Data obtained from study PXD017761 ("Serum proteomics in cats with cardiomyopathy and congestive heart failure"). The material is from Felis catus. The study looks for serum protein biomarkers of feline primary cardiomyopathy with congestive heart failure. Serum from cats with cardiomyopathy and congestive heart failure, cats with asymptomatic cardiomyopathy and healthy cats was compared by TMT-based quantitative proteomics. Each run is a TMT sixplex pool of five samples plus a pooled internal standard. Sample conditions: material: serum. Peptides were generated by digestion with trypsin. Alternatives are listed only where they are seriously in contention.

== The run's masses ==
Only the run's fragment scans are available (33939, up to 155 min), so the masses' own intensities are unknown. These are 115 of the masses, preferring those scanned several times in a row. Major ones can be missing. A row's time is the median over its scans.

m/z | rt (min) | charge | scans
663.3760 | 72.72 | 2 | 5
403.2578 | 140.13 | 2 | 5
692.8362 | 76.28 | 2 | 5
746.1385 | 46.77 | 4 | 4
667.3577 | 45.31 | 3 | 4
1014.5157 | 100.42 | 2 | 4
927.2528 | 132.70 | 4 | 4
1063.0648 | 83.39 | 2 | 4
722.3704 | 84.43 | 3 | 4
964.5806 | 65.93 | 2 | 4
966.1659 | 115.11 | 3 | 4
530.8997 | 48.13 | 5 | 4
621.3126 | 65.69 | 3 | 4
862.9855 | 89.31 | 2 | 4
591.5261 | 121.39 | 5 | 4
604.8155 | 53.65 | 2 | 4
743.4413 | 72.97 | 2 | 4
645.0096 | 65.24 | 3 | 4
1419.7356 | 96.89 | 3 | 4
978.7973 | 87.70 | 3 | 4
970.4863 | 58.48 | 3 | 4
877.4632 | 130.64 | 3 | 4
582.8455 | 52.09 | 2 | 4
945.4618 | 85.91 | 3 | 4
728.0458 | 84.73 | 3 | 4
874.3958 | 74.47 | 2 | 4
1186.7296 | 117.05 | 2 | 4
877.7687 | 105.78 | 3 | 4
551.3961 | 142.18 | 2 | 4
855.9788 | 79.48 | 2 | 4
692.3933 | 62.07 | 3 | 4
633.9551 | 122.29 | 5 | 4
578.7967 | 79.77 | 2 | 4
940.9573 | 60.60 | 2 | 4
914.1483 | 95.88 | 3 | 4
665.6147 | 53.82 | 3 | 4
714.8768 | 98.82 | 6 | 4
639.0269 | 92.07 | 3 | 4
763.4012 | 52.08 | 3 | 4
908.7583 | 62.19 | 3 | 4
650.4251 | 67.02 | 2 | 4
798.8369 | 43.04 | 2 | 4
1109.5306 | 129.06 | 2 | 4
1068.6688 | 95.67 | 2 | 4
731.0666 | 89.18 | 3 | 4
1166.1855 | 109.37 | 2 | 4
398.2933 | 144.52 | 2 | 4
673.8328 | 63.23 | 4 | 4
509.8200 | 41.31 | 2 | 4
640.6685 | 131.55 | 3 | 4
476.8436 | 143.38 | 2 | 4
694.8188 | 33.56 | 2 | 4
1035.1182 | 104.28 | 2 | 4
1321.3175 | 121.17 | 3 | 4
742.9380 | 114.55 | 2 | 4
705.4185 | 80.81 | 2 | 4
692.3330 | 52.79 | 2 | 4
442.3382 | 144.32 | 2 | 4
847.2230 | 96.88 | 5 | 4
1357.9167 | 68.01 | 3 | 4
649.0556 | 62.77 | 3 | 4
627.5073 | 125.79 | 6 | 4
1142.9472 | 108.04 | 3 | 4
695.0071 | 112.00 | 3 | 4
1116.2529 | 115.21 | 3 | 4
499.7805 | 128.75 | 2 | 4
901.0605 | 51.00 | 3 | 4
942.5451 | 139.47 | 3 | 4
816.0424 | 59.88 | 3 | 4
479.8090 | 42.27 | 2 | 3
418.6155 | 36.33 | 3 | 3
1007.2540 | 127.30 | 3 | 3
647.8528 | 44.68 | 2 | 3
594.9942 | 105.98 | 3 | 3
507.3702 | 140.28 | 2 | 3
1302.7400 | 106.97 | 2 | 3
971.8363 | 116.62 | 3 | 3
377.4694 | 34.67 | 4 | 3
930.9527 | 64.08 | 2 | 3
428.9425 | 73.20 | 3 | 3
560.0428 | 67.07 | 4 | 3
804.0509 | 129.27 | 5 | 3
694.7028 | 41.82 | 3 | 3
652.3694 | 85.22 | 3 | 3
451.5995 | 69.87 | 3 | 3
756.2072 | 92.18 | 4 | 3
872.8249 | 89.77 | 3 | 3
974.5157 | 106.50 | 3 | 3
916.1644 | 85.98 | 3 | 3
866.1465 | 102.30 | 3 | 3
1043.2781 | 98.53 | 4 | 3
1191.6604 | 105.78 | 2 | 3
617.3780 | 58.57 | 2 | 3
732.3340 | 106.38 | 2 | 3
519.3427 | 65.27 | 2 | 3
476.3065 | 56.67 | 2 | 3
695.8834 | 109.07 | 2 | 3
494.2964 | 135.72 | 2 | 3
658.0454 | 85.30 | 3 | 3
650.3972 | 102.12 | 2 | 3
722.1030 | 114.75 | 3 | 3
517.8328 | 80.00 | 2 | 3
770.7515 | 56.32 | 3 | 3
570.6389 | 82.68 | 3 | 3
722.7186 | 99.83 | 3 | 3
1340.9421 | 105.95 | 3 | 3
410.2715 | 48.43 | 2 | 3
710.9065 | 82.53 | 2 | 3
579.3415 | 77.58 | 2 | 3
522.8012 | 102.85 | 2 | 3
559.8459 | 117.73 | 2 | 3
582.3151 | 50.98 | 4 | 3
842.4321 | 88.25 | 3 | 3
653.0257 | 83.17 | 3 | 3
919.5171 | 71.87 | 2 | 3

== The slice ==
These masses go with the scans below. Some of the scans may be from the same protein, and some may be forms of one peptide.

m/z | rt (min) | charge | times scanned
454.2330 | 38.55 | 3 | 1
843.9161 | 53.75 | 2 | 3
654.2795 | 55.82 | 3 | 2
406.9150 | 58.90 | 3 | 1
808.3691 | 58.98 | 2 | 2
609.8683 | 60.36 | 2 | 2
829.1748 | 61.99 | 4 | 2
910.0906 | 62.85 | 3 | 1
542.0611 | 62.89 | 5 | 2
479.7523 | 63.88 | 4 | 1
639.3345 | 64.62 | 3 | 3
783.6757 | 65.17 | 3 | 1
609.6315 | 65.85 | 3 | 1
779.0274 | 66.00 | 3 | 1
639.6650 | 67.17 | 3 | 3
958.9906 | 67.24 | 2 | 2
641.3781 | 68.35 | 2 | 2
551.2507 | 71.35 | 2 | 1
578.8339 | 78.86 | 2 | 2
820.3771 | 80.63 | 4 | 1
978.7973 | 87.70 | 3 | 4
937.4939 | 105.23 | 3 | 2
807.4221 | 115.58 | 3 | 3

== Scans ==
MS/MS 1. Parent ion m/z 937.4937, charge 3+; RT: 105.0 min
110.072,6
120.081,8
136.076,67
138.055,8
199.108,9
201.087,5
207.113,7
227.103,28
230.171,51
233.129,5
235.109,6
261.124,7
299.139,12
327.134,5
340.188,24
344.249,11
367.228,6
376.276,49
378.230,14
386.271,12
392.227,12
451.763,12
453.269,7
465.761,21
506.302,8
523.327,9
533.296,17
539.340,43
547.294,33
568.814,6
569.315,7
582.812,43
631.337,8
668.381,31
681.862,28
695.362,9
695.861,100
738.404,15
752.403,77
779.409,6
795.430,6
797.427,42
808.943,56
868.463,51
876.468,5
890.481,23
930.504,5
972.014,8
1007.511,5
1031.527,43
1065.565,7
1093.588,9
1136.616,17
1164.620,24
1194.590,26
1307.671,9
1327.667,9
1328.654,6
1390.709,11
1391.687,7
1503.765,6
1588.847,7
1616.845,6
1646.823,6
Call: [TMT6plex]-RHPYFYAPELLYYAEEYK[TMT6plex] (99%)
Identified fragments: 110.072 = immonium H | 120.081 = immonium F | 136.076 = immonium Y | 199.108 = internal PE-CO | 201.087 = internal AE | 207.113 = internal YA-CO | 227.103 = internal PE | 230.171 = cleaved tag | 233.129 = internal PY-CO | 235.109 = internal YA | 261.124 = internal PY | 299.139 = internal YY-CO | 327.134 = internal YY | 340.188 = internal PEL | 376.276 = y1 | 386.271 = b1 | 392.227 = b4^2+ | 453.269 = internal PELL | 465.761 = b5^2+ | 506.302 = b2-NH3 | 523.327 = b2 | 539.340 = y2 | 547.294 = b6^2+ | 582.812 = b7^2+ | 631.337 = b8^2+ | 668.381 = y3 | 695.861 = b9^2+ | 752.403 = b10^2+ | 779.409 = y4-H2O | 797.427 = y4 | 808.943 = b11^2+ | 868.463 = y5 | 890.481 = b12^2+ | 930.504 = b5 | 972.014 = b13^2+ | 1031.527 = y6 | 1093.588 = b6 | 1136.616 = a7 | 1164.620 = b7 | 1194.590 = y7 | 1307.671 = y8 | 1390.709 = b9

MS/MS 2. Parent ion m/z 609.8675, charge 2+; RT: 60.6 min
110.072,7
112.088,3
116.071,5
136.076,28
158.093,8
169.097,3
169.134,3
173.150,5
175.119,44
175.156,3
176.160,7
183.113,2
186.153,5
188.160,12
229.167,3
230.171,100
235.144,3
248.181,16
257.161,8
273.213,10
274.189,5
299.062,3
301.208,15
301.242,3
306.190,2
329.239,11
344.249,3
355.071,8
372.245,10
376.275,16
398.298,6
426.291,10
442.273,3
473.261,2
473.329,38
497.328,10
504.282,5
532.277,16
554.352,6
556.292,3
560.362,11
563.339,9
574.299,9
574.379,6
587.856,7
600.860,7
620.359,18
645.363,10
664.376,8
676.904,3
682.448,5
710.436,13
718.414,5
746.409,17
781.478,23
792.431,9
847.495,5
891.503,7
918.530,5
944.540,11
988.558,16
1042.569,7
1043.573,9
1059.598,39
Call: [TMT6plex]-AAC[Carbamidomethyl]LTPK[TMT6plex] (99%)
Identified fragments: 230.171 = cleaved tag | 273.213 = a1 | 301.208 = b1 | 344.249 = a2 | 372.245 = b2 | 376.275 = y1 | 473.329 = y2 | 504.282 = a3 | 532.277 = b3 | 574.379 = y3 | 600.860 = precursor-H2O^2+ | 645.363 = b4 | 718.414 = a5 | 746.409 = b5 | 847.495 = y5 | 918.530 = y6

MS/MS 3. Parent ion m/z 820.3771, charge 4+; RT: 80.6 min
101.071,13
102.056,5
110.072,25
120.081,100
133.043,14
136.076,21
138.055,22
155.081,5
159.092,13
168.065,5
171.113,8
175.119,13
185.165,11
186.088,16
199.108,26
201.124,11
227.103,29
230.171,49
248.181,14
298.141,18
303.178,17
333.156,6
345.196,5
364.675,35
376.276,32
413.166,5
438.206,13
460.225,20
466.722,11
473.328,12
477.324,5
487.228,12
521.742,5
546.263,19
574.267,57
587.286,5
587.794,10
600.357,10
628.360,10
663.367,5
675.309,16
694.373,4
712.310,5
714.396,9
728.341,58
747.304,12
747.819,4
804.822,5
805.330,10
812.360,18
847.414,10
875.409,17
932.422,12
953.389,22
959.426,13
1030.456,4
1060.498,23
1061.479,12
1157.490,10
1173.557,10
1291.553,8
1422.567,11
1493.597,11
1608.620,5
Call: [TMT6plex]-DDNPGFGQLVTPEADAMC[Carbamidomethyl]TAFHENEQR (99%)
Identified fragments: 101.071 = immonium Q | 102.056 = immonium E | 110.072 = immonium H | 120.081 = immonium F | 133.043 = immonium C(cam) | 155.081 = internal PG | 171.113 = internal TP-CO | 175.119 = y1 | 186.088 = internal GQ | 199.108 = internal TP | 201.124 = internal VT | 227.103 = internal PE | 230.171 = cleaved tag | 298.141 = internal PEA | 303.178 = y2 | 333.156 = internal FGQ | 345.196 = b1 | 413.166 = internal PEAD | 460.225 = b2 | 487.228 = internal PGFGQ | 546.263 = y4 | 574.267 = b3 | 675.309 = y5 | 728.341 = b5 | 747.304 = y12^2+ | 804.822 = y13^2+ | 812.360 = y6 | 847.414 = a6 | 875.409 = b6 | 932.422 = b7 | 953.389 = y16^2+ | 959.426 = y7 | 1030.456 = y8 | 1060.498 = b8 | 1173.557 = b9 | 1291.553 = y10 | 1422.567 = y11 | 1493.597 = y12

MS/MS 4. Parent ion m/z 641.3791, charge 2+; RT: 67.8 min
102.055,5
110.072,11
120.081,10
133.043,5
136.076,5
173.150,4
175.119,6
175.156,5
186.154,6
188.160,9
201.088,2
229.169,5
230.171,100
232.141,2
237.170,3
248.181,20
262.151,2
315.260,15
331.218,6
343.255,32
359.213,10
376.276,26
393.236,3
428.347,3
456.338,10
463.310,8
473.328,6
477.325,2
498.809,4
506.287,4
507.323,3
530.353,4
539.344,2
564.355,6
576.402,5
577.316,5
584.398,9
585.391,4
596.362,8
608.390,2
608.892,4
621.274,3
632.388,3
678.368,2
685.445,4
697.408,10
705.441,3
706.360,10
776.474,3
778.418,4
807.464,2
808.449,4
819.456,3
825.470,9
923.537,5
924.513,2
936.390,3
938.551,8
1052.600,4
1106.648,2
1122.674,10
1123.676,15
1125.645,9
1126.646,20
Call: [TMT6plex]-EFAEISK[TMT6plex] (99%)
Identified fragments: 102.055 = immonium E | 120.081 = immonium F | 230.171 = cleaved tag | 331.218 = a1 | 359.213 = b1 | 376.276 = y1 | 463.310 = y2 | 506.287 = b2 | 576.402 = y3 | 577.316 = b3 | 678.368 = a4 | 705.441 = y4 | 706.360 = b4 | 776.474 = y5 | 819.456 = b5 | 923.537 = y6

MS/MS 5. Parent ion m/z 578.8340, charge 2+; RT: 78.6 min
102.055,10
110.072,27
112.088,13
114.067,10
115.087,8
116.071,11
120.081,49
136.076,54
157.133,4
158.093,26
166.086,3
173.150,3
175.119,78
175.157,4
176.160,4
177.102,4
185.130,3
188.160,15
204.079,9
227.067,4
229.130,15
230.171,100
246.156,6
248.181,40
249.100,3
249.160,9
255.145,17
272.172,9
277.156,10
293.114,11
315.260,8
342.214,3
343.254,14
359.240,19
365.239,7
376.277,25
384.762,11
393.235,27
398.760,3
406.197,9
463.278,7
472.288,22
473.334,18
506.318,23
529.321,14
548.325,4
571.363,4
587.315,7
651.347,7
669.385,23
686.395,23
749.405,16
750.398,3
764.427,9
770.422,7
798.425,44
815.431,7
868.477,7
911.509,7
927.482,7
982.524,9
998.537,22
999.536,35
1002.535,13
Call: [TMT6plex]-YLYEIAR (95%)
Identified fragments: 102.055 = immonium E | 112.088 = immonium R-NH3 | 136.076 = immonium Y | 158.093 = y1-NH3 | 175.119 = y1 | 229.130 = y2-NH3 | 230.171 = cleaved tag | 246.156 = y2 | 342.214 = y3-NH3 | 359.240 = y3 | 365.239 = a1 | 393.235 = b1 | 406.197 = internal LYE | 506.318 = b2 | 651.347 = y5 | 669.385 = b3 | 764.427 = y6 | 798.425 = b4 | 911.509 = b5
Likely interfering peptide: [TMT6plex]-ILDDLSPR, charge 2, m/z 579.34; its peaks: 272.172 = y2 | 472.288 = y4 | 571.363 = b3 | 587.315 = y5 | 686.395 = b4 | 815.431 = y7

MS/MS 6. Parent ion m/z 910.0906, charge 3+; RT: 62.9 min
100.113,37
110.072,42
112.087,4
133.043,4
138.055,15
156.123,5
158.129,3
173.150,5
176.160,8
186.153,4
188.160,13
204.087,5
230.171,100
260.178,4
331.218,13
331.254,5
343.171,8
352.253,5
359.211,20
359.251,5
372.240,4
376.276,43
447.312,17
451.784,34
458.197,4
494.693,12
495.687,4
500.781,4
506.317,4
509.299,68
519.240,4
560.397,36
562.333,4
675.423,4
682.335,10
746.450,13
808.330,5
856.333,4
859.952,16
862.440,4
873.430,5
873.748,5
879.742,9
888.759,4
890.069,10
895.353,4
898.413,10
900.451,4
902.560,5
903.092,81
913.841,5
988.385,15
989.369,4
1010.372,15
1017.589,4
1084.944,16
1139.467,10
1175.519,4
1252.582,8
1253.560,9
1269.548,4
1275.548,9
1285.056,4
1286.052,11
Call: [TMT6plex]-EC[Carbamidomethyl]C[Carbamidomethyl]HGDLLEC[Carbamidomethyl]ADDRADLAK[TMT6plex], carrying a sodium ion in place of a proton (+21.982 Da) at an undetermined site (90%)
Identified fragments: 110.072 = immonium H | 112.087 = immonium R-NH3 | 133.043 = immonium C(cam) | 230.171 = cleaved tag | 331.218 = a1 | 343.171 = internal DRA | 359.211 = b1 | 359.251 = y1-NH3 | 376.276 = y1 | 447.312 = y2 | 451.784 = y6^2+ | 458.197 = internal ADDR | 500.781 = y7-NH3^2+ | 509.299 = y7^2+ | 519.240 = b2 | 560.397 = y3 | 675.423 = y4 | 682.335 = y10^2+ | 746.450 = y5 | 856.333 = b12^2+ | 859.952 = y13^2+ | 902.560 = y6 | 913.841 = b13^2+ | 1010.372 = b6 | 1017.589 = y7 | 1084.944 = b16^2+

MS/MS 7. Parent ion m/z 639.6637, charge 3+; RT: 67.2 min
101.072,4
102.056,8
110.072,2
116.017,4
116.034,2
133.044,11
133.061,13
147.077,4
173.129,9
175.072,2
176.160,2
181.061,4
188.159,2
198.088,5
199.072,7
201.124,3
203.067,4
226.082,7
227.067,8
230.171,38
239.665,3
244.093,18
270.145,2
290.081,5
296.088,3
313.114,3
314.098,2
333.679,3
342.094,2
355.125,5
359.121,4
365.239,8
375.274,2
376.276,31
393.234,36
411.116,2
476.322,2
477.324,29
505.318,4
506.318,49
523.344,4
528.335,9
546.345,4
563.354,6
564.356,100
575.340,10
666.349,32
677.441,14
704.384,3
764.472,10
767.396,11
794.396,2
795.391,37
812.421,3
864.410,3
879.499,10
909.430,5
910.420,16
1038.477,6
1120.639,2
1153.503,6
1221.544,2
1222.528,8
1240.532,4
Call: [TMT6plex]-YIC[Carbamidomethyl]EN[Deamidated]QDSISTK[TMT6plex] (90%); or [TMT6plex]-YIC[Carbamidomethyl]ENQ[Deamidated]DSISTK[TMT6plex] (10%)
These differ only in where the modification sits.
Identified fragments, taking the likeliest candidate: 101.072 = immonium Q | 102.056 = immonium E | 133.044 = immonium C(cam) | 173.129 = internal SI-CO | 175.072 = internal DS-CO | 201.124 = internal SI | 203.067 = internal DS | 230.171 = cleaved tag | 244.093 = internal N[Deamidated]Q | 290.081 = internal C[Carbamidomethyl]E | 359.121 = internal N[Deamidated]QD | 365.239 = a1 | 376.276 = y1 | 393.234 = b1 | 477.324 = y2 | 506.318 = b2 | 546.345 = y3-H2O | 564.356 = y3 | 666.349 = b3 | 677.441 = y4 | 764.472 = y5 | 767.396 = a4 | 795.391 = b4 | 879.499 = y6 | 910.420 = b5 | 1038.477 = b6 | 1153.503 = b7 | 1222.528 = b8-H2O | 1240.532 = b8

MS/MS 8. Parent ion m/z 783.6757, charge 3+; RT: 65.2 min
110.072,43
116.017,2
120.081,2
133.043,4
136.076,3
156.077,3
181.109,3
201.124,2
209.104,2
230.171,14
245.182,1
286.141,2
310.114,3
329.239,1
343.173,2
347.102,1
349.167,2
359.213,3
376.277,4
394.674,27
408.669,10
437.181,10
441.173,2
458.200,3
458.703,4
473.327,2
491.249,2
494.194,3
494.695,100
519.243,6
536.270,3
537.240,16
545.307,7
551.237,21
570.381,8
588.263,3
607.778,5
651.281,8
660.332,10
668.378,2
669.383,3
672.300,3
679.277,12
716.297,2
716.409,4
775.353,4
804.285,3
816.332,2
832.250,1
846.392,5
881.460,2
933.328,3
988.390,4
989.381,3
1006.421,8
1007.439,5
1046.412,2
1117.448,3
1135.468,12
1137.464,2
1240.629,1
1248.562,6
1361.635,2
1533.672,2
Call: [TMT6plex]-EC[Carbamidomethyl]C[Carbamidomethyl]HGDLLEC[Carbamidomethyl]ADDRADLA (99%)
Identified fragments: 110.072 = immonium H | 133.043 = immonium C(cam) | 230.171 = cleaved tag | 286.141 = internal GDL | 310.114 = internal HGD | 343.173 = internal DRA | 347.102 = internal C[Carbamidomethyl]AD | 359.213 = b1 | 408.669 = b4^2+ | 437.181 = b5^2+ | 458.200 = internal ADDR | 491.249 = a2 | 494.695 = b6^2+ | 519.243 = b2 | 545.307 = y5 | 551.237 = b7^2+ | 607.778 = b8^2+ | 651.281 = a3 | 660.332 = y6 | 672.300 = b9^2+ | 679.277 = b3 | 775.353 = y7 | 816.332 = b4 | 846.392 = y8 | 988.390 = b6 | 1006.421 = y9 | 1117.448 = y10-H2O | 1135.468 = y10 | 1248.562 = y11 | 1361.635 = y12 | 1533.672 = y14

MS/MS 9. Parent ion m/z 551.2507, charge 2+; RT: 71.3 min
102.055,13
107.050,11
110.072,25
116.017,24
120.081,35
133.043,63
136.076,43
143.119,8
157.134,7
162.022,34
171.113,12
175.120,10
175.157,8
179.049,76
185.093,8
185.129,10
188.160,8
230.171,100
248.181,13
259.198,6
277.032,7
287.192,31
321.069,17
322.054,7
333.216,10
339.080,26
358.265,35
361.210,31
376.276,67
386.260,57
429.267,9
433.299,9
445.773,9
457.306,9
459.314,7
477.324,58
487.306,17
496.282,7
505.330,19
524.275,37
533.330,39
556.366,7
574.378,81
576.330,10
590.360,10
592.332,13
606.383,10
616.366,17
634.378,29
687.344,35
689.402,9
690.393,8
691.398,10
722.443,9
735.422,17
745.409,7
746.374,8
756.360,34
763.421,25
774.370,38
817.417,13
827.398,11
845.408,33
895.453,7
Call: [TMT6plex]-GVFTEC[Carbamidomethyl]C[Carbamidomethyl] (99%)
Identified fragments: 102.055 = immonium E | 120.081 = immonium F | 133.043 = immonium C(cam) | 179.049 = y1 | 230.171 = cleaved tag | 259.198 = a1 | 287.192 = b1 | 321.069 = y2-H2O | 339.080 = y2 | 358.265 = a2 | 386.260 = b2 | 505.330 = a3 | 533.330 = b3 | 606.383 = a4 | 616.366 = b4-H2O | 634.378 = b4 | 735.422 = a5 | 745.409 = b5-H2O | 763.421 = b5

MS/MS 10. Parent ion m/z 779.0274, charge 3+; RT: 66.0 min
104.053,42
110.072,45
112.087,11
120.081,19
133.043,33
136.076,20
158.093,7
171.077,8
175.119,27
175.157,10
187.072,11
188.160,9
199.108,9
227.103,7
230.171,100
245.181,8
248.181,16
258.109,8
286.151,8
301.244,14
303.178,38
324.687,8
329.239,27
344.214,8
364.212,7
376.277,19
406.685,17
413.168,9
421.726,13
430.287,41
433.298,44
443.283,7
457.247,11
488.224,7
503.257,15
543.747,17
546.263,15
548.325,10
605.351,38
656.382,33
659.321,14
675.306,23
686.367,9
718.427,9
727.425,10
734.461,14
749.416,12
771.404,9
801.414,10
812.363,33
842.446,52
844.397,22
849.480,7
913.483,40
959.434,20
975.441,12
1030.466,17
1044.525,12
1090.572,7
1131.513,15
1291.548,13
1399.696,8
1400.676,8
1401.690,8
Against scan 3, this peptide measures about 943.42 Da lighter. Recurring here: that scan's y1, y2, y4, y5, y6, y7, y8 and y10.
Call: [TMT6plex]-VTPEADAMC[Carbamidomethyl]TAFHENEQR (99%)
Identified fragments: 104.053 = immonium M | 110.072 = immonium H | 112.087 = immonium R-NH3 | 120.081 = immonium F | 133.043 = immonium C(cam) | 158.093 = y1-NH3 | 175.119 = y1 | 187.072 = internal AD | 199.108 = internal TP | 227.103 = internal PE | 230.171 = cleaved tag | 258.109 = internal EQ | 286.151 = y2-NH3 | 301.244 = a1 | 303.178 = y2 | 329.239 = b1 | 406.685 = y6^2+ | 413.168 = internal PEAD | 430.287 = b2 | 546.263 = y4 | 656.382 = b4 | 675.306 = y5 | 727.425 = b5 | 812.363 = y6 | 842.446 = b6 | 913.483 = b7 | 959.434 = y7 | 1030.466 = y8 | 1044.525 = b8 | 1131.513 = y9 | 1291.548 = y10

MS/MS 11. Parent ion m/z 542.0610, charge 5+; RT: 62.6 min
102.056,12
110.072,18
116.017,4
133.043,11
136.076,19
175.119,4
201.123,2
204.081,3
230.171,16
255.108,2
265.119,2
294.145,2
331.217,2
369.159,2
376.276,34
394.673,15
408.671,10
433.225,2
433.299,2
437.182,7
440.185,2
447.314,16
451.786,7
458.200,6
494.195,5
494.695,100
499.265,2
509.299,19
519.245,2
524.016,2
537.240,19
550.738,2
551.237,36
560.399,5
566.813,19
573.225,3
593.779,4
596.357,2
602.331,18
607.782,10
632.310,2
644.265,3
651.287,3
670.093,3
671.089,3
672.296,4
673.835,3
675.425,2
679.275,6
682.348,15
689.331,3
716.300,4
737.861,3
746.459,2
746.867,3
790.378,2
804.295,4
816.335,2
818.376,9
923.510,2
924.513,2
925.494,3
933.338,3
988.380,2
Relative to scan 6, this peptide measures about 21.98 Da lighter. The peaks in common include scan 6's y1, y2, y3, y4, y5, y6^2+, y7^2+ and y10^2+. Shifted by that mass: scan 6's b6 to 988.380.
Call: [TMT6plex]-EC[Carbamidomethyl]C[Carbamidomethyl]HGDLLEC[Carbamidomethyl]ADDRADLAK[TMT6plex] (99%)
Identified fragments: 102.056 = immonium E | 110.072 = immonium H | 133.043 = immonium C(cam) | 230.171 = cleaved tag | 331.217 = a1 | 376.276 = y1 | 408.671 = b4^2+ | 437.182 = b5^2+ | 447.314 = y2 | 451.786 = y6^2+ | 458.200 = internal ADDR | 494.695 = b6^2+ | 509.299 = y7^2+ | 519.245 = b2 | 551.237 = b7^2+ | 560.399 = y3 | 566.813 = y8^2+ | 602.331 = y9^2+ | 607.782 = b8^2+ | 672.296 = b9^2+ | 673.835 = y10-NH3^2+ | 675.425 = y4 | 679.275 = b3 | 682.348 = y10^2+ | 716.300 = b16^3+ | 737.861 = y11-H2O^2+ | 746.459 = y5 | 746.867 = y11^2+ | 816.335 = b4 | 988.380 = b6

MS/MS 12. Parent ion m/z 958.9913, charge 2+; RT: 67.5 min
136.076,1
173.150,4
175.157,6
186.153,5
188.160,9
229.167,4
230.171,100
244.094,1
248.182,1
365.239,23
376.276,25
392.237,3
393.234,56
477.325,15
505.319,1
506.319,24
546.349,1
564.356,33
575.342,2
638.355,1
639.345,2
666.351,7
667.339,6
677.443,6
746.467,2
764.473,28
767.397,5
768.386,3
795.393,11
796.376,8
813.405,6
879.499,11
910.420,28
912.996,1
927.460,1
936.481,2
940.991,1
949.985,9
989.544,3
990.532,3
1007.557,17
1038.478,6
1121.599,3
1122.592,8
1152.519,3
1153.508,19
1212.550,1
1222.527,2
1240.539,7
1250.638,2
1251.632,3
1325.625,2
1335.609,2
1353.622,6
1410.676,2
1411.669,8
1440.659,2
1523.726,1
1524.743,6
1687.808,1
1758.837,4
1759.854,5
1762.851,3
The same neutral mass as scan 7, in a different charge state and at about the same time. Shared peaks include scan 7's b7, b8, y1, y2, y3, y4, y5 and y6.
Call: [TMT6plex]-YIC[Carbamidomethyl]EN[Deamidated]QDSISTK[TMT6plex] (99%)
Identified fragments: 136.076 = immonium Y | 230.171 = cleaved tag | 244.094 = internal N[Deamidated]Q | 365.239 = a1 | 376.276 = y1 | 393.234 = b1 | 477.325 = y2 | 506.319 = b2 | 546.349 = y3-H2O | 564.356 = y3 | 638.355 = a3 | 666.351 = b3 | 677.443 = y4 | 746.467 = y5-H2O | 764.473 = y5 | 767.397 = a4 | 795.393 = b4 | 879.499 = y6 | 910.420 = b5 | 949.985 = precursor-H2O^2+ | 989.544 = y7-H2O | 990.532 = y7-NH3 | 1007.557 = y7 | 1038.478 = b6 | 1122.592 = y8 | 1153.508 = b7 | 1212.550 = a8 | 1222.527 = b8-H2O | 1240.539 = b8 | 1251.632 = y9 | 1325.625 = a9 | 1335.609 = b9-H2O | 1353.622 = b9 | 1411.669 = y10 | 1440.659 = b10 | 1524.743 = y11

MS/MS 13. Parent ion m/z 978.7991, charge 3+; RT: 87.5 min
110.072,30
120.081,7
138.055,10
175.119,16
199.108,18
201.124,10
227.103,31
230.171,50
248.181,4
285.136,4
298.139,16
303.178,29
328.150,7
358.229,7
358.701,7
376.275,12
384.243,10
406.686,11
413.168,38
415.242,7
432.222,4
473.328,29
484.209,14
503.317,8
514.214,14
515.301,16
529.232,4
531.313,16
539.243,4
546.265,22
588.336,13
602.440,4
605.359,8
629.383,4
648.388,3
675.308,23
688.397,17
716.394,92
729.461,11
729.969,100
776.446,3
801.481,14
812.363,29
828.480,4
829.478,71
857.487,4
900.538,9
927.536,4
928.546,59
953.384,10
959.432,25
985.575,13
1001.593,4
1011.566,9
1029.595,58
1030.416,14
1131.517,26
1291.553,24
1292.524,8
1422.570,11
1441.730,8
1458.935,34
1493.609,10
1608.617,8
Against scan 3, this peptide measures about 344.10 Da lighter. The peaks in common include that scan's y2, y4, y5, y6, y7, y10, y12 and y16^2+. Moved by the same mass: scan 3's b5 to 384.243 (b2 here), b6 to 531.313 (b3 here), b8 to 716.394 (b5 here).
Call: [TMT6plex]-PGFGQLVTPEADAMC[Carbamidomethyl]TAFHENEQR (99%)
Identified fragments: 110.072 = immonium H | 120.081 = immonium F | 175.119 = y1 | 199.108 = internal TP | 201.124 = internal VT | 227.103 = internal PE | 230.171 = cleaved tag | 285.136 = internal FH | 298.139 = internal PEA | 303.178 = y2 | 328.150 = internal TPE | 384.243 = b2 | 406.686 = y6^2+ | 413.168 = internal PEAD | 432.222 = y3 | 503.317 = a3 | 529.232 = y4-NH3 | 531.313 = b3 | 546.265 = y4 | 588.336 = b4 | 675.308 = y5 | 688.397 = a5 | 716.394 = b5 | 801.481 = a6 | 812.363 = y6 | 829.478 = b6 | 928.546 = b7 | 953.384 = y16^2+ | 959.432 = y7 | 1001.593 = a8 | 1029.595 = b8 | 1131.517 = y9 | 1291.553 = y10 | 1493.609 = y12

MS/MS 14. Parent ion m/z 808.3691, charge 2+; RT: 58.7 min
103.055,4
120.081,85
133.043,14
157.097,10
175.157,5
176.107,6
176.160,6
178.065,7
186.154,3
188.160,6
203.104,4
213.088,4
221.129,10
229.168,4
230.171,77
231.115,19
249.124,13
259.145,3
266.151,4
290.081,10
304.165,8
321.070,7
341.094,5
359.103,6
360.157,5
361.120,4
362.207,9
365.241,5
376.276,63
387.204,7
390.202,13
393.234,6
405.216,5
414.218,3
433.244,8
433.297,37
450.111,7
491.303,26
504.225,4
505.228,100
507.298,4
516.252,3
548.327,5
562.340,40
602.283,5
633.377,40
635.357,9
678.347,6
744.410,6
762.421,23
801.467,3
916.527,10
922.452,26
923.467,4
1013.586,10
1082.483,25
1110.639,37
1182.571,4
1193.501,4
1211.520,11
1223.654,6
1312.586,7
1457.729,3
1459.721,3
Call: GVFTEC[Carbamidomethyl]C[Carbamidomethyl]EAADK[TMT6plex] (99%)
Identified fragments: 120.081 = immonium F | 133.043 = immonium C(cam) | 157.097 = b2 | 221.129 = internal FT-CO | 230.171 = cleaved tag | 231.115 = internal FT-H2O | 249.124 = internal FT | 290.081 = internal EC[Carbamidomethyl] | 304.165 = b3 | 321.070 = internal C[Carbamidomethyl]C[Carbamidomethyl] | 361.120 = internal C[Carbamidomethyl]EA | 376.276 = y1 | 387.204 = b4-H2O | 405.216 = b4 | 450.111 = internal EC[Carbamidomethyl]C[Carbamidomethyl] | 491.303 = y2 | 562.340 = y3 | 633.377 = y4 | 744.410 = y5-H2O | 762.421 = y5 | 922.452 = y6 | 1082.483 = y7 | 1211.520 = y8

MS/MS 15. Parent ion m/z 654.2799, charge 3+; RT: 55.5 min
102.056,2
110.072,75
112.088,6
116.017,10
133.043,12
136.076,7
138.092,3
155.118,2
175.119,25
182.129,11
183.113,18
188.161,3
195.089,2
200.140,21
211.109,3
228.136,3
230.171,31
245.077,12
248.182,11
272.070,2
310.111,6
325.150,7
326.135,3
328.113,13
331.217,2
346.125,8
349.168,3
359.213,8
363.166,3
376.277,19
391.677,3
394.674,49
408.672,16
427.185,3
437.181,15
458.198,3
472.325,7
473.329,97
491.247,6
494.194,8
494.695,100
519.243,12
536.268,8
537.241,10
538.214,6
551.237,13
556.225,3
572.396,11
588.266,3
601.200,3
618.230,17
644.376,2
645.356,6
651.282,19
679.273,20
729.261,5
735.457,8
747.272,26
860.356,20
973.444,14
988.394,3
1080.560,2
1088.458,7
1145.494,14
Call: [TMT6plex]-EC[Carbamidomethyl]C[Carbamidomethyl]HGDLLEC[Carbamidomethyl]AD[Dehydrated]DR (45%); or [TMT6plex]-EC[Carbamidomethyl]C[Carbamidomethyl]HGDLLEC[Carbamidomethyl]ADD[Dehydrated]R (45%)
These differ only in where the modification sits.
Identified fragments, taking the likeliest candidate: 102.056 = immonium E | 110.072 = immonium H | 112.088 = immonium R-NH3 | 133.043 = immonium C(cam) | 175.119 = y1 | 195.089 = internal HG | 230.171 = cleaved tag | 331.217 = a1 | 359.213 = b1 | 408.672 = b4^2+ | 437.181 = b5^2+ | 458.198 = y4 | 491.247 = a2 | 494.695 = b6^2+ | 519.243 = b2 | 551.237 = b7^2+ | 601.200 = y5-NH3 | 618.230 = y5 | 651.282 = a3 | 679.273 = b3 | 729.261 = y6-H2O | 747.272 = y6 | 860.356 = y7 | 973.444 = y8 | 988.394 = b6 | 1088.458 = y9 | 1145.494 = y10

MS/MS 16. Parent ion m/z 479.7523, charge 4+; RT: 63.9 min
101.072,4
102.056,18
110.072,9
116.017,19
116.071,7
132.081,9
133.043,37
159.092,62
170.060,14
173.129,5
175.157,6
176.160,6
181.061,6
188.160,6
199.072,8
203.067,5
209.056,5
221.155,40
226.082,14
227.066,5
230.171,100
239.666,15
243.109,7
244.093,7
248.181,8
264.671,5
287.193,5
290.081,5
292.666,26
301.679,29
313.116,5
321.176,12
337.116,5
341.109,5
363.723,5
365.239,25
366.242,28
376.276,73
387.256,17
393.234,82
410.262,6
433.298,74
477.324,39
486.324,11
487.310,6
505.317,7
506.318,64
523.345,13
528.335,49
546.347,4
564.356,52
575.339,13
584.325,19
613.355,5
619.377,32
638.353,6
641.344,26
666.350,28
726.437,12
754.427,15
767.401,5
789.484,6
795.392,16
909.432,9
Compared with scan 12, this peptide measures about 0.99 Da lighter. Recurring here: that scan's b1, b2, b3, b4, y1, y2 and y3. Moved by the same mass: scan 12's b5 to 909.432.
Call: [TMT6plex]-YIC[Carbamidomethyl]ENQDSISTK[TMT6plex] (99%)
Identified fragments: 101.072 = immonium Q | 102.056 = immonium E | 133.043 = immonium C(cam) | 230.171 = cleaved tag | 365.239 = a1 | 376.276 = y1 | 393.234 = b1 | 477.324 = y2 | 506.318 = b2 | 546.347 = y3-H2O | 564.356 = y3 | 638.353 = a3 | 666.350 = b3 | 767.401 = a4 | 795.392 = b4 | 909.432 = b5

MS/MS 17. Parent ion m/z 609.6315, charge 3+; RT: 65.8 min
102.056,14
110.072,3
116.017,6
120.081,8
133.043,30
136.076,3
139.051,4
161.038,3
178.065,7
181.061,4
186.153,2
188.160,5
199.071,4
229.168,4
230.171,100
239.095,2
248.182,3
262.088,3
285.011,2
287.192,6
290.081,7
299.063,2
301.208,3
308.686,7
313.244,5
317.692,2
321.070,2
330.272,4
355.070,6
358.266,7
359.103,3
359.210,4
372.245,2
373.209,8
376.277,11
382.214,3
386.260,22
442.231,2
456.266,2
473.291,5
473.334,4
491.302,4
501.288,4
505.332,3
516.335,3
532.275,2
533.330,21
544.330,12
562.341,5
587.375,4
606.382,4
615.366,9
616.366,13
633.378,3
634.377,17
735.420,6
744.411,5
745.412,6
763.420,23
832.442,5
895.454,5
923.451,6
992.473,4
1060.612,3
Call: unidentified

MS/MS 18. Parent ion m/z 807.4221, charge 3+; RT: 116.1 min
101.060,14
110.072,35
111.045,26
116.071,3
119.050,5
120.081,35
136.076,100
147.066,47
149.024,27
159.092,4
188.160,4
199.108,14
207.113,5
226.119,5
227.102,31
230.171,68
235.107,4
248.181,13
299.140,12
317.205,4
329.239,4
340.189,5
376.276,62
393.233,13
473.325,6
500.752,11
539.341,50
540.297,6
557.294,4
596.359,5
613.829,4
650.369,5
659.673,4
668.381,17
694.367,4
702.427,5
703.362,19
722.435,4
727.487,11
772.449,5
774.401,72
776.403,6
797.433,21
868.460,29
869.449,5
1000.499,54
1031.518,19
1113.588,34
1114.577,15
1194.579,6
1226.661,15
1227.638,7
Relative to scan 1, this peptide measures about 390.21 Da lighter. The peaks in common include that scan's y1, y2, y3, y4, y5, y6 and y7. Shifted by that mass: that scan's b5 to 540.297 (b2 here), b6 to 703.362 (b3 here), b7 to 774.401 (b4 here), b9 to 1000.499 (b6 here).
Call: [TMT6plex]-YFYAPELLYYAEEYK[TMT6plex] (99%)
Identified fragments: 120.081 = immonium F | 136.076 = immonium Y | 199.108 = internal PE-CO | 207.113 = internal YA-CO | 227.102 = internal PE | 230.171 = cleaved tag | 235.107 = internal YA | 340.189 = internal PEL | 376.276 = y1 | 393.233 = b1 | 539.341 = y2 | 540.297 = b2 | 650.369 = y3-H2O | 668.381 = y3 | 703.362 = b3 | 774.401 = b4 | 797.433 = y4 | 868.460 = y5 | 1000.499 = b6 | 1031.518 = y6 | 1113.588 = b7 | 1194.579 = y7 | 1226.661 = b8

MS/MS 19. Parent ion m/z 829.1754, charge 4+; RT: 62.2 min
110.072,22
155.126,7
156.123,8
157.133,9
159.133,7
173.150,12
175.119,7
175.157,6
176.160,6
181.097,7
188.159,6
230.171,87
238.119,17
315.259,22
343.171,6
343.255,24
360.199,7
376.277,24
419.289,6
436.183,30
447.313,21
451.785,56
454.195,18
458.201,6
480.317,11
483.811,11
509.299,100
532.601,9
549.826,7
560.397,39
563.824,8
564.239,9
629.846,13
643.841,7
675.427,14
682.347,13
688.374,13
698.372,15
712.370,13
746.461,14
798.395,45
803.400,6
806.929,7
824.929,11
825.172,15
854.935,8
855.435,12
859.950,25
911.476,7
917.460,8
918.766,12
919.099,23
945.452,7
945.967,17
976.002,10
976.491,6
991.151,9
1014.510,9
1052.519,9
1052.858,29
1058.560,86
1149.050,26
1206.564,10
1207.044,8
Compared with scan 11, the neutral mass is about 607.40 Da heavier. Recurring here: scan 11's y1, y2, y3, y4, y5, y6^2+, y7^2+ and y10^2+. Shifted by that mass, divided by the ion's charge: that scan's b4^2+ to 712.370 (b7^2+ here), b6^2+ to 798.395 (b9^2+ here), b7^2+ to 854.935 (b10^2+ here), b8^2+ to 911.476 (b11^2+ here), b9^2+ to 976.002 (b12^2+ here).
Call: [TMT6plex]-IHK[TMT6plex]EC[Carbamidomethyl]C[Carbamidomethyl]HGDLLEC[Carbamidomethyl]ADDRADLAK[TMT6plex] (99%)
Identified fragments: 110.072 = immonium H | 230.171 = cleaved tag | 315.259 = a1 | 343.171 = internal DRA | 343.255 = b1 | 376.277 = y1 | 419.289 = b3^2+ | 447.313 = y2 | 451.785 = y6^2+ | 458.201 = internal ADDR | 480.317 = b2 | 483.811 = b4^2+ | 509.299 = y7^2+ | 532.601 = b9^3+ | 560.397 = y3 | 563.824 = b5^2+ | 643.841 = b6^2+ | 675.427 = y4 | 682.347 = y10^2+ | 712.370 = b7^2+ | 746.461 = y5 | 798.395 = b9^2+ | 854.935 = b10^2+ | 855.435 = b10^2+ M+1 | 859.950 = y13^2+ | 911.476 = b11^2+ | 917.460 = y14^2+ | 918.766 = b19^3+ | 919.099 = b19^3+ M+1 | 945.452 = y20^3+ | 945.967 = y15^2+ | 976.002 = b12^2+ | 991.151 = y21^3+ | 1014.510 = y16^2+ | 1149.050 = b15^2+ | 1206.564 = b16^2+

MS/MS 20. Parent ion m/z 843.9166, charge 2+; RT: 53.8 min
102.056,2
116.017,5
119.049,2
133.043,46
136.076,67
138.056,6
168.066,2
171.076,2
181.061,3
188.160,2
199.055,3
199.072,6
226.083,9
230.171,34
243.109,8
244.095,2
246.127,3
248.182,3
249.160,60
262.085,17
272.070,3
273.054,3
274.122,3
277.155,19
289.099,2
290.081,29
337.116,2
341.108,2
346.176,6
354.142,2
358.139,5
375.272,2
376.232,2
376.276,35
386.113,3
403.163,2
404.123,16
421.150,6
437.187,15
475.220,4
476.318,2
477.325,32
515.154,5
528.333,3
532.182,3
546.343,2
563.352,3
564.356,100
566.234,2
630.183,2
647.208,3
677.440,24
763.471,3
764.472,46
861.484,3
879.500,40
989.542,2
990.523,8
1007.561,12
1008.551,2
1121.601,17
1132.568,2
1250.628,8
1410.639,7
Against scan 16, this peptide measures about 229.16 Da lighter. Recurring here: scan 16's y1, y2 and y3. Shifted by that mass: that scan's b2 to 277.155, b3 to 437.187, b4 to 566.234.
Call: YIC[Carbamidomethyl]ENQDSISTK[TMT6plex] (99%)
Identified fragments: 102.056 = immonium E | 133.043 = immonium C(cam) | 136.076 = immonium Y | 226.083 = internal EN-H2O | 230.171 = cleaved tag | 243.109 = internal NQ | 244.095 = internal EN | 246.127 = internal IC[Carbamidomethyl]-CO | 249.160 = a2 | 262.085 = internal C[Carbamidomethyl]E-CO | 272.070 = internal C[Carbamidomethyl]E-H2O | 274.122 = internal IC[Carbamidomethyl] | 277.155 = b2 | 290.081 = internal C[Carbamidomethyl]E | 358.139 = internal NQD | 376.276 = y1 | 386.113 = internal C[Carbamidomethyl]EN-H2O | 403.163 = internal IC[Carbamidomethyl]E | 404.123 = internal C[Carbamidomethyl]EN | 437.187 = b3 | 477.325 = y2 | 532.182 = internal C[Carbamidomethyl]ENQ | 546.343 = y3-H2O | 564.356 = y3 | 566.234 = b4 | 677.440 = y4 | 764.472 = y5 | 861.484 = y6-H2O | 879.500 = y6 | 989.542 = y7-H2O | 990.523 = y7-NH3 | 1007.561 = y7 | 1121.601 = y8

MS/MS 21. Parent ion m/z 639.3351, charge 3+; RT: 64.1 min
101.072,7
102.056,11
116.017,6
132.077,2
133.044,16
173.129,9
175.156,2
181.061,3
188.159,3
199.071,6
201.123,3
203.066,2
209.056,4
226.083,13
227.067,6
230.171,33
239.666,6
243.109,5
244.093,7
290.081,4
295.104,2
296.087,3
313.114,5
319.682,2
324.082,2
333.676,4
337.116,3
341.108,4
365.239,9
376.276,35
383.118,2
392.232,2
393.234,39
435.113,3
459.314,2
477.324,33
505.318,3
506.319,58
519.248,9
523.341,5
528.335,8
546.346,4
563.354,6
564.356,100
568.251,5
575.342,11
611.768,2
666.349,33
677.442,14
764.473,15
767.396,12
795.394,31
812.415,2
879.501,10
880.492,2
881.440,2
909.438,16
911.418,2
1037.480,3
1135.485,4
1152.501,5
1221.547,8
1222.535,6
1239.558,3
Same neutral mass as scan 16, at another charge and at about the same time. The peaks in common include scan 16's b1, b2, b3, b4, b5, y1, y2 and y3.
Call: [TMT6plex]-YIC[Carbamidomethyl]ENQDSISTK[TMT6plex] (99%)
Identified fragments: 101.072 = immonium Q | 102.056 = immonium E | 133.044 = immonium C(cam) | 173.129 = internal SI-CO | 201.123 = internal SI | 203.066 = internal DS | 226.083 = internal EN-H2O | 230.171 = cleaved tag | 243.109 = internal NQ | 244.093 = internal EN | 290.081 = internal C[Carbamidomethyl]E | 365.239 = a1 | 376.276 = y1 | 393.234 = b1 | 459.314 = y2-H2O | 477.324 = y2 | 506.319 = b2 | 546.346 = y3-H2O | 564.356 = y3 | 666.349 = b3 | 677.442 = y4 | 764.473 = y5 | 767.396 = a4 | 795.394 = b4 | 879.501 = y6 | 881.440 = a5 | 909.438 = b5 | 1135.485 = b7-NH3 | 1221.547 = b8-H2O | 1222.535 = b8-NH3 | 1239.558 = b8

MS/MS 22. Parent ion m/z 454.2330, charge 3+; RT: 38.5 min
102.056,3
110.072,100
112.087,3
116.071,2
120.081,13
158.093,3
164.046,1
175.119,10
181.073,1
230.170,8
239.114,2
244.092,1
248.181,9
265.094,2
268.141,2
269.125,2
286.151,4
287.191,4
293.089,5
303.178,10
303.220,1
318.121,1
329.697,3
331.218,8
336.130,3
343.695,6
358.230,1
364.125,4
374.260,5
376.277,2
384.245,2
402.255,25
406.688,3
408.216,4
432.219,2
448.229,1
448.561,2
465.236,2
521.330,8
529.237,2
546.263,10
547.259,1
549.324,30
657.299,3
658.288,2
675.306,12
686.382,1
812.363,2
Against scan 10, this peptide measures about 974.38 Da lighter. Shared peaks include that scan's y1, y2, y4, y5, y6 and y6^2+.
Call: [TMT6plex]-TAFHENEQR (99%)
Identified fragments: 102.056 = immonium E | 110.072 = immonium H | 112.087 = immonium R-NH3 | 120.081 = immonium F | 158.093 = y1-NH3 | 175.119 = y1 | 230.170 = cleaved tag | 244.092 = internal EN | 286.151 = y2-NH3 | 303.178 = y2 | 303.220 = a1 | 331.218 = b1 | 343.695 = b4^2+ | 374.260 = a2 | 384.245 = b2-H2O | 402.255 = b2 | 406.688 = y6^2+ | 408.216 = b5^2+ | 432.219 = y3 | 448.229 = precursor-H2O^3+ | 448.561 = precursor-NH3^3+ | 465.236 = b6^2+ | 521.330 = a3 | 529.237 = y4-NH3 | 546.263 = y4 | 549.324 = b3 | 657.299 = y5-H2O | 675.306 = y5 | 686.382 = b4 | 812.363 = y6

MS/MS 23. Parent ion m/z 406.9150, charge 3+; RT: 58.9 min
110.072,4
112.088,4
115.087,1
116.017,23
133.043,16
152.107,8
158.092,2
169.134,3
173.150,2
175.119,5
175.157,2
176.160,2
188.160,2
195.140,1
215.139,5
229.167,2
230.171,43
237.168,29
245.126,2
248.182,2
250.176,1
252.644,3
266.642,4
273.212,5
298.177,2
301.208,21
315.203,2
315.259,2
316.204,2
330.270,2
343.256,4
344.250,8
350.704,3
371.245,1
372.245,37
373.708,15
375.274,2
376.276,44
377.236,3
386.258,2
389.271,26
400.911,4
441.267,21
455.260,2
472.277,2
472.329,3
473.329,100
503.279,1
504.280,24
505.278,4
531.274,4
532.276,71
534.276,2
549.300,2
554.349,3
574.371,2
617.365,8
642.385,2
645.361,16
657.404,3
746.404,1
Same neutral mass as scan 2, at another charge, but 2 min earlier. Shared peaks include scan 2's b1, b2, b3, b4, b5, y1, y2 and y3.
Call: [TMT6plex]-AAC[Carbamidomethyl]LTPK[TMT6plex] (99%)
Identified fragments: 133.043 = immonium C(cam) | 215.139 = internal LT | 230.171 = cleaved tag | 237.168 = y2^2+ | 273.212 = a1 | 301.208 = b1 | 344.250 = a2 | 372.245 = b2 | 376.276 = y1 | 400.911 = precursor-H2O^3+ | 473.329 = y2 | 504.280 = a3 | 532.276 = b3 | 574.371 = y3 | 617.365 = a4 | 645.361 = b4 | 746.404 = b5

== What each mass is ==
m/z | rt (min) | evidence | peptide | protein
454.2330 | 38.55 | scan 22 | [TMT6plex]-TAFHENEQR | ALB
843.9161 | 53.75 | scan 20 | YIC[Carbamidomethyl]ENQDSISTK[TMT6plex] | ALB
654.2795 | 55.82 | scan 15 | [TMT6plex]-EC[Carbamidomethyl]C[Carbamidomethyl]HGDLLEC[Carbamidomethyl]AD[Dehydrated]DR (site uncertain) | ALB
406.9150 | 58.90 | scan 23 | [TMT6plex]-AAC[Carbamidomethyl]LTPK[TMT6plex] | ALB
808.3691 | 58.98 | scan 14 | GVFTEC[Carbamidomethyl]C[Carbamidomethyl]EAADK[TMT6plex] | ALB
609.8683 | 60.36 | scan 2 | [TMT6plex]-AAC[Carbamidomethyl]LTPK[TMT6plex] | ALB
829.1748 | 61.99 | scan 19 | [TMT6plex]-IHK[TMT6plex]EC[Carbamidomethyl]C[Carbamidomethyl]HGDLLEC[Carbamidomethyl]ADDRADLAK[TMT6plex] | ALB
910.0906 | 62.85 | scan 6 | [TMT6plex]-EC[Carbamidomethyl]C[Carbamidomethyl]HGDLLEC[Carbamidomethyl]ADDRADLAK[TMT6plex] with a sodium ion in place of a proton (+21.982 Da); the site is not settled | ALB
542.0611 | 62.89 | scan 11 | [TMT6plex]-EC[Carbamidomethyl]C[Carbamidomethyl]HGDLLEC[Carbamidomethyl]ADDRADLAK[TMT6plex] | ALB
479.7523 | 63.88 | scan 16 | [TMT6plex]-YIC[Carbamidomethyl]ENQDSISTK[TMT6plex] | ALB
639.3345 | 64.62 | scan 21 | [TMT6plex]-YIC[Carbamidomethyl]ENQDSISTK[TMT6plex] | ALB
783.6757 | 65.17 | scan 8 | [TMT6plex]-EC[Carbamidomethyl]C[Carbamidomethyl]HGDLLEC[Carbamidomethyl]ADDRADLA | ALB
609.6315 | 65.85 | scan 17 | not assigned | -
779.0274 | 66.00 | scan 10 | [TMT6plex]-VTPEADAMC[Carbamidomethyl]TAFHENEQR | ALB
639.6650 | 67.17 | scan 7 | [TMT6plex]-YIC[Carbamidomethyl]EN[Deamidated]QDSISTK[TMT6plex] (site uncertain) | ALB
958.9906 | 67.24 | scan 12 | [TMT6plex]-YIC[Carbamidomethyl]EN[Deamidated]QDSISTK[TMT6plex] | ALB
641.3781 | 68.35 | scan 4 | [TMT6plex]-EFAEISK[TMT6plex] | ALB
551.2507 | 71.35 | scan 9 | [TMT6plex]-GVFTEC[Carbamidomethyl]C[Carbamidomethyl] | ALB
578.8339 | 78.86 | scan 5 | [TMT6plex]-YLYEIAR | ALB
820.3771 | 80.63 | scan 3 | [TMT6plex]-DDNPGFGQLVTPEADAMC[Carbamidomethyl]TAFHENEQR | ALB
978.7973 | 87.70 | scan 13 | [TMT6plex]-PGFGQLVTPEADAMC[Carbamidomethyl]TAFHENEQR | ALB
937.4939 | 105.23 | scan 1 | [TMT6plex]-RHPYFYAPELLYYAEEYK[TMT6plex] | ALB
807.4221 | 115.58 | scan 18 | [TMT6plex]-YFYAPELLYYAEEYK[TMT6plex] | ALB

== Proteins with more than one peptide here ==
- Scans 1, 2, 3, 4, 5, 6, 7, 8, 9, 10, 11, 12, 13, 14, 15, 16, 18, 19, 20, 21, 22 and 23: 16 peptides of Albumin (ALB, P49064). These scans cover residues 131-157, 162-205, 251-257 and 265-298 of its 608 residues.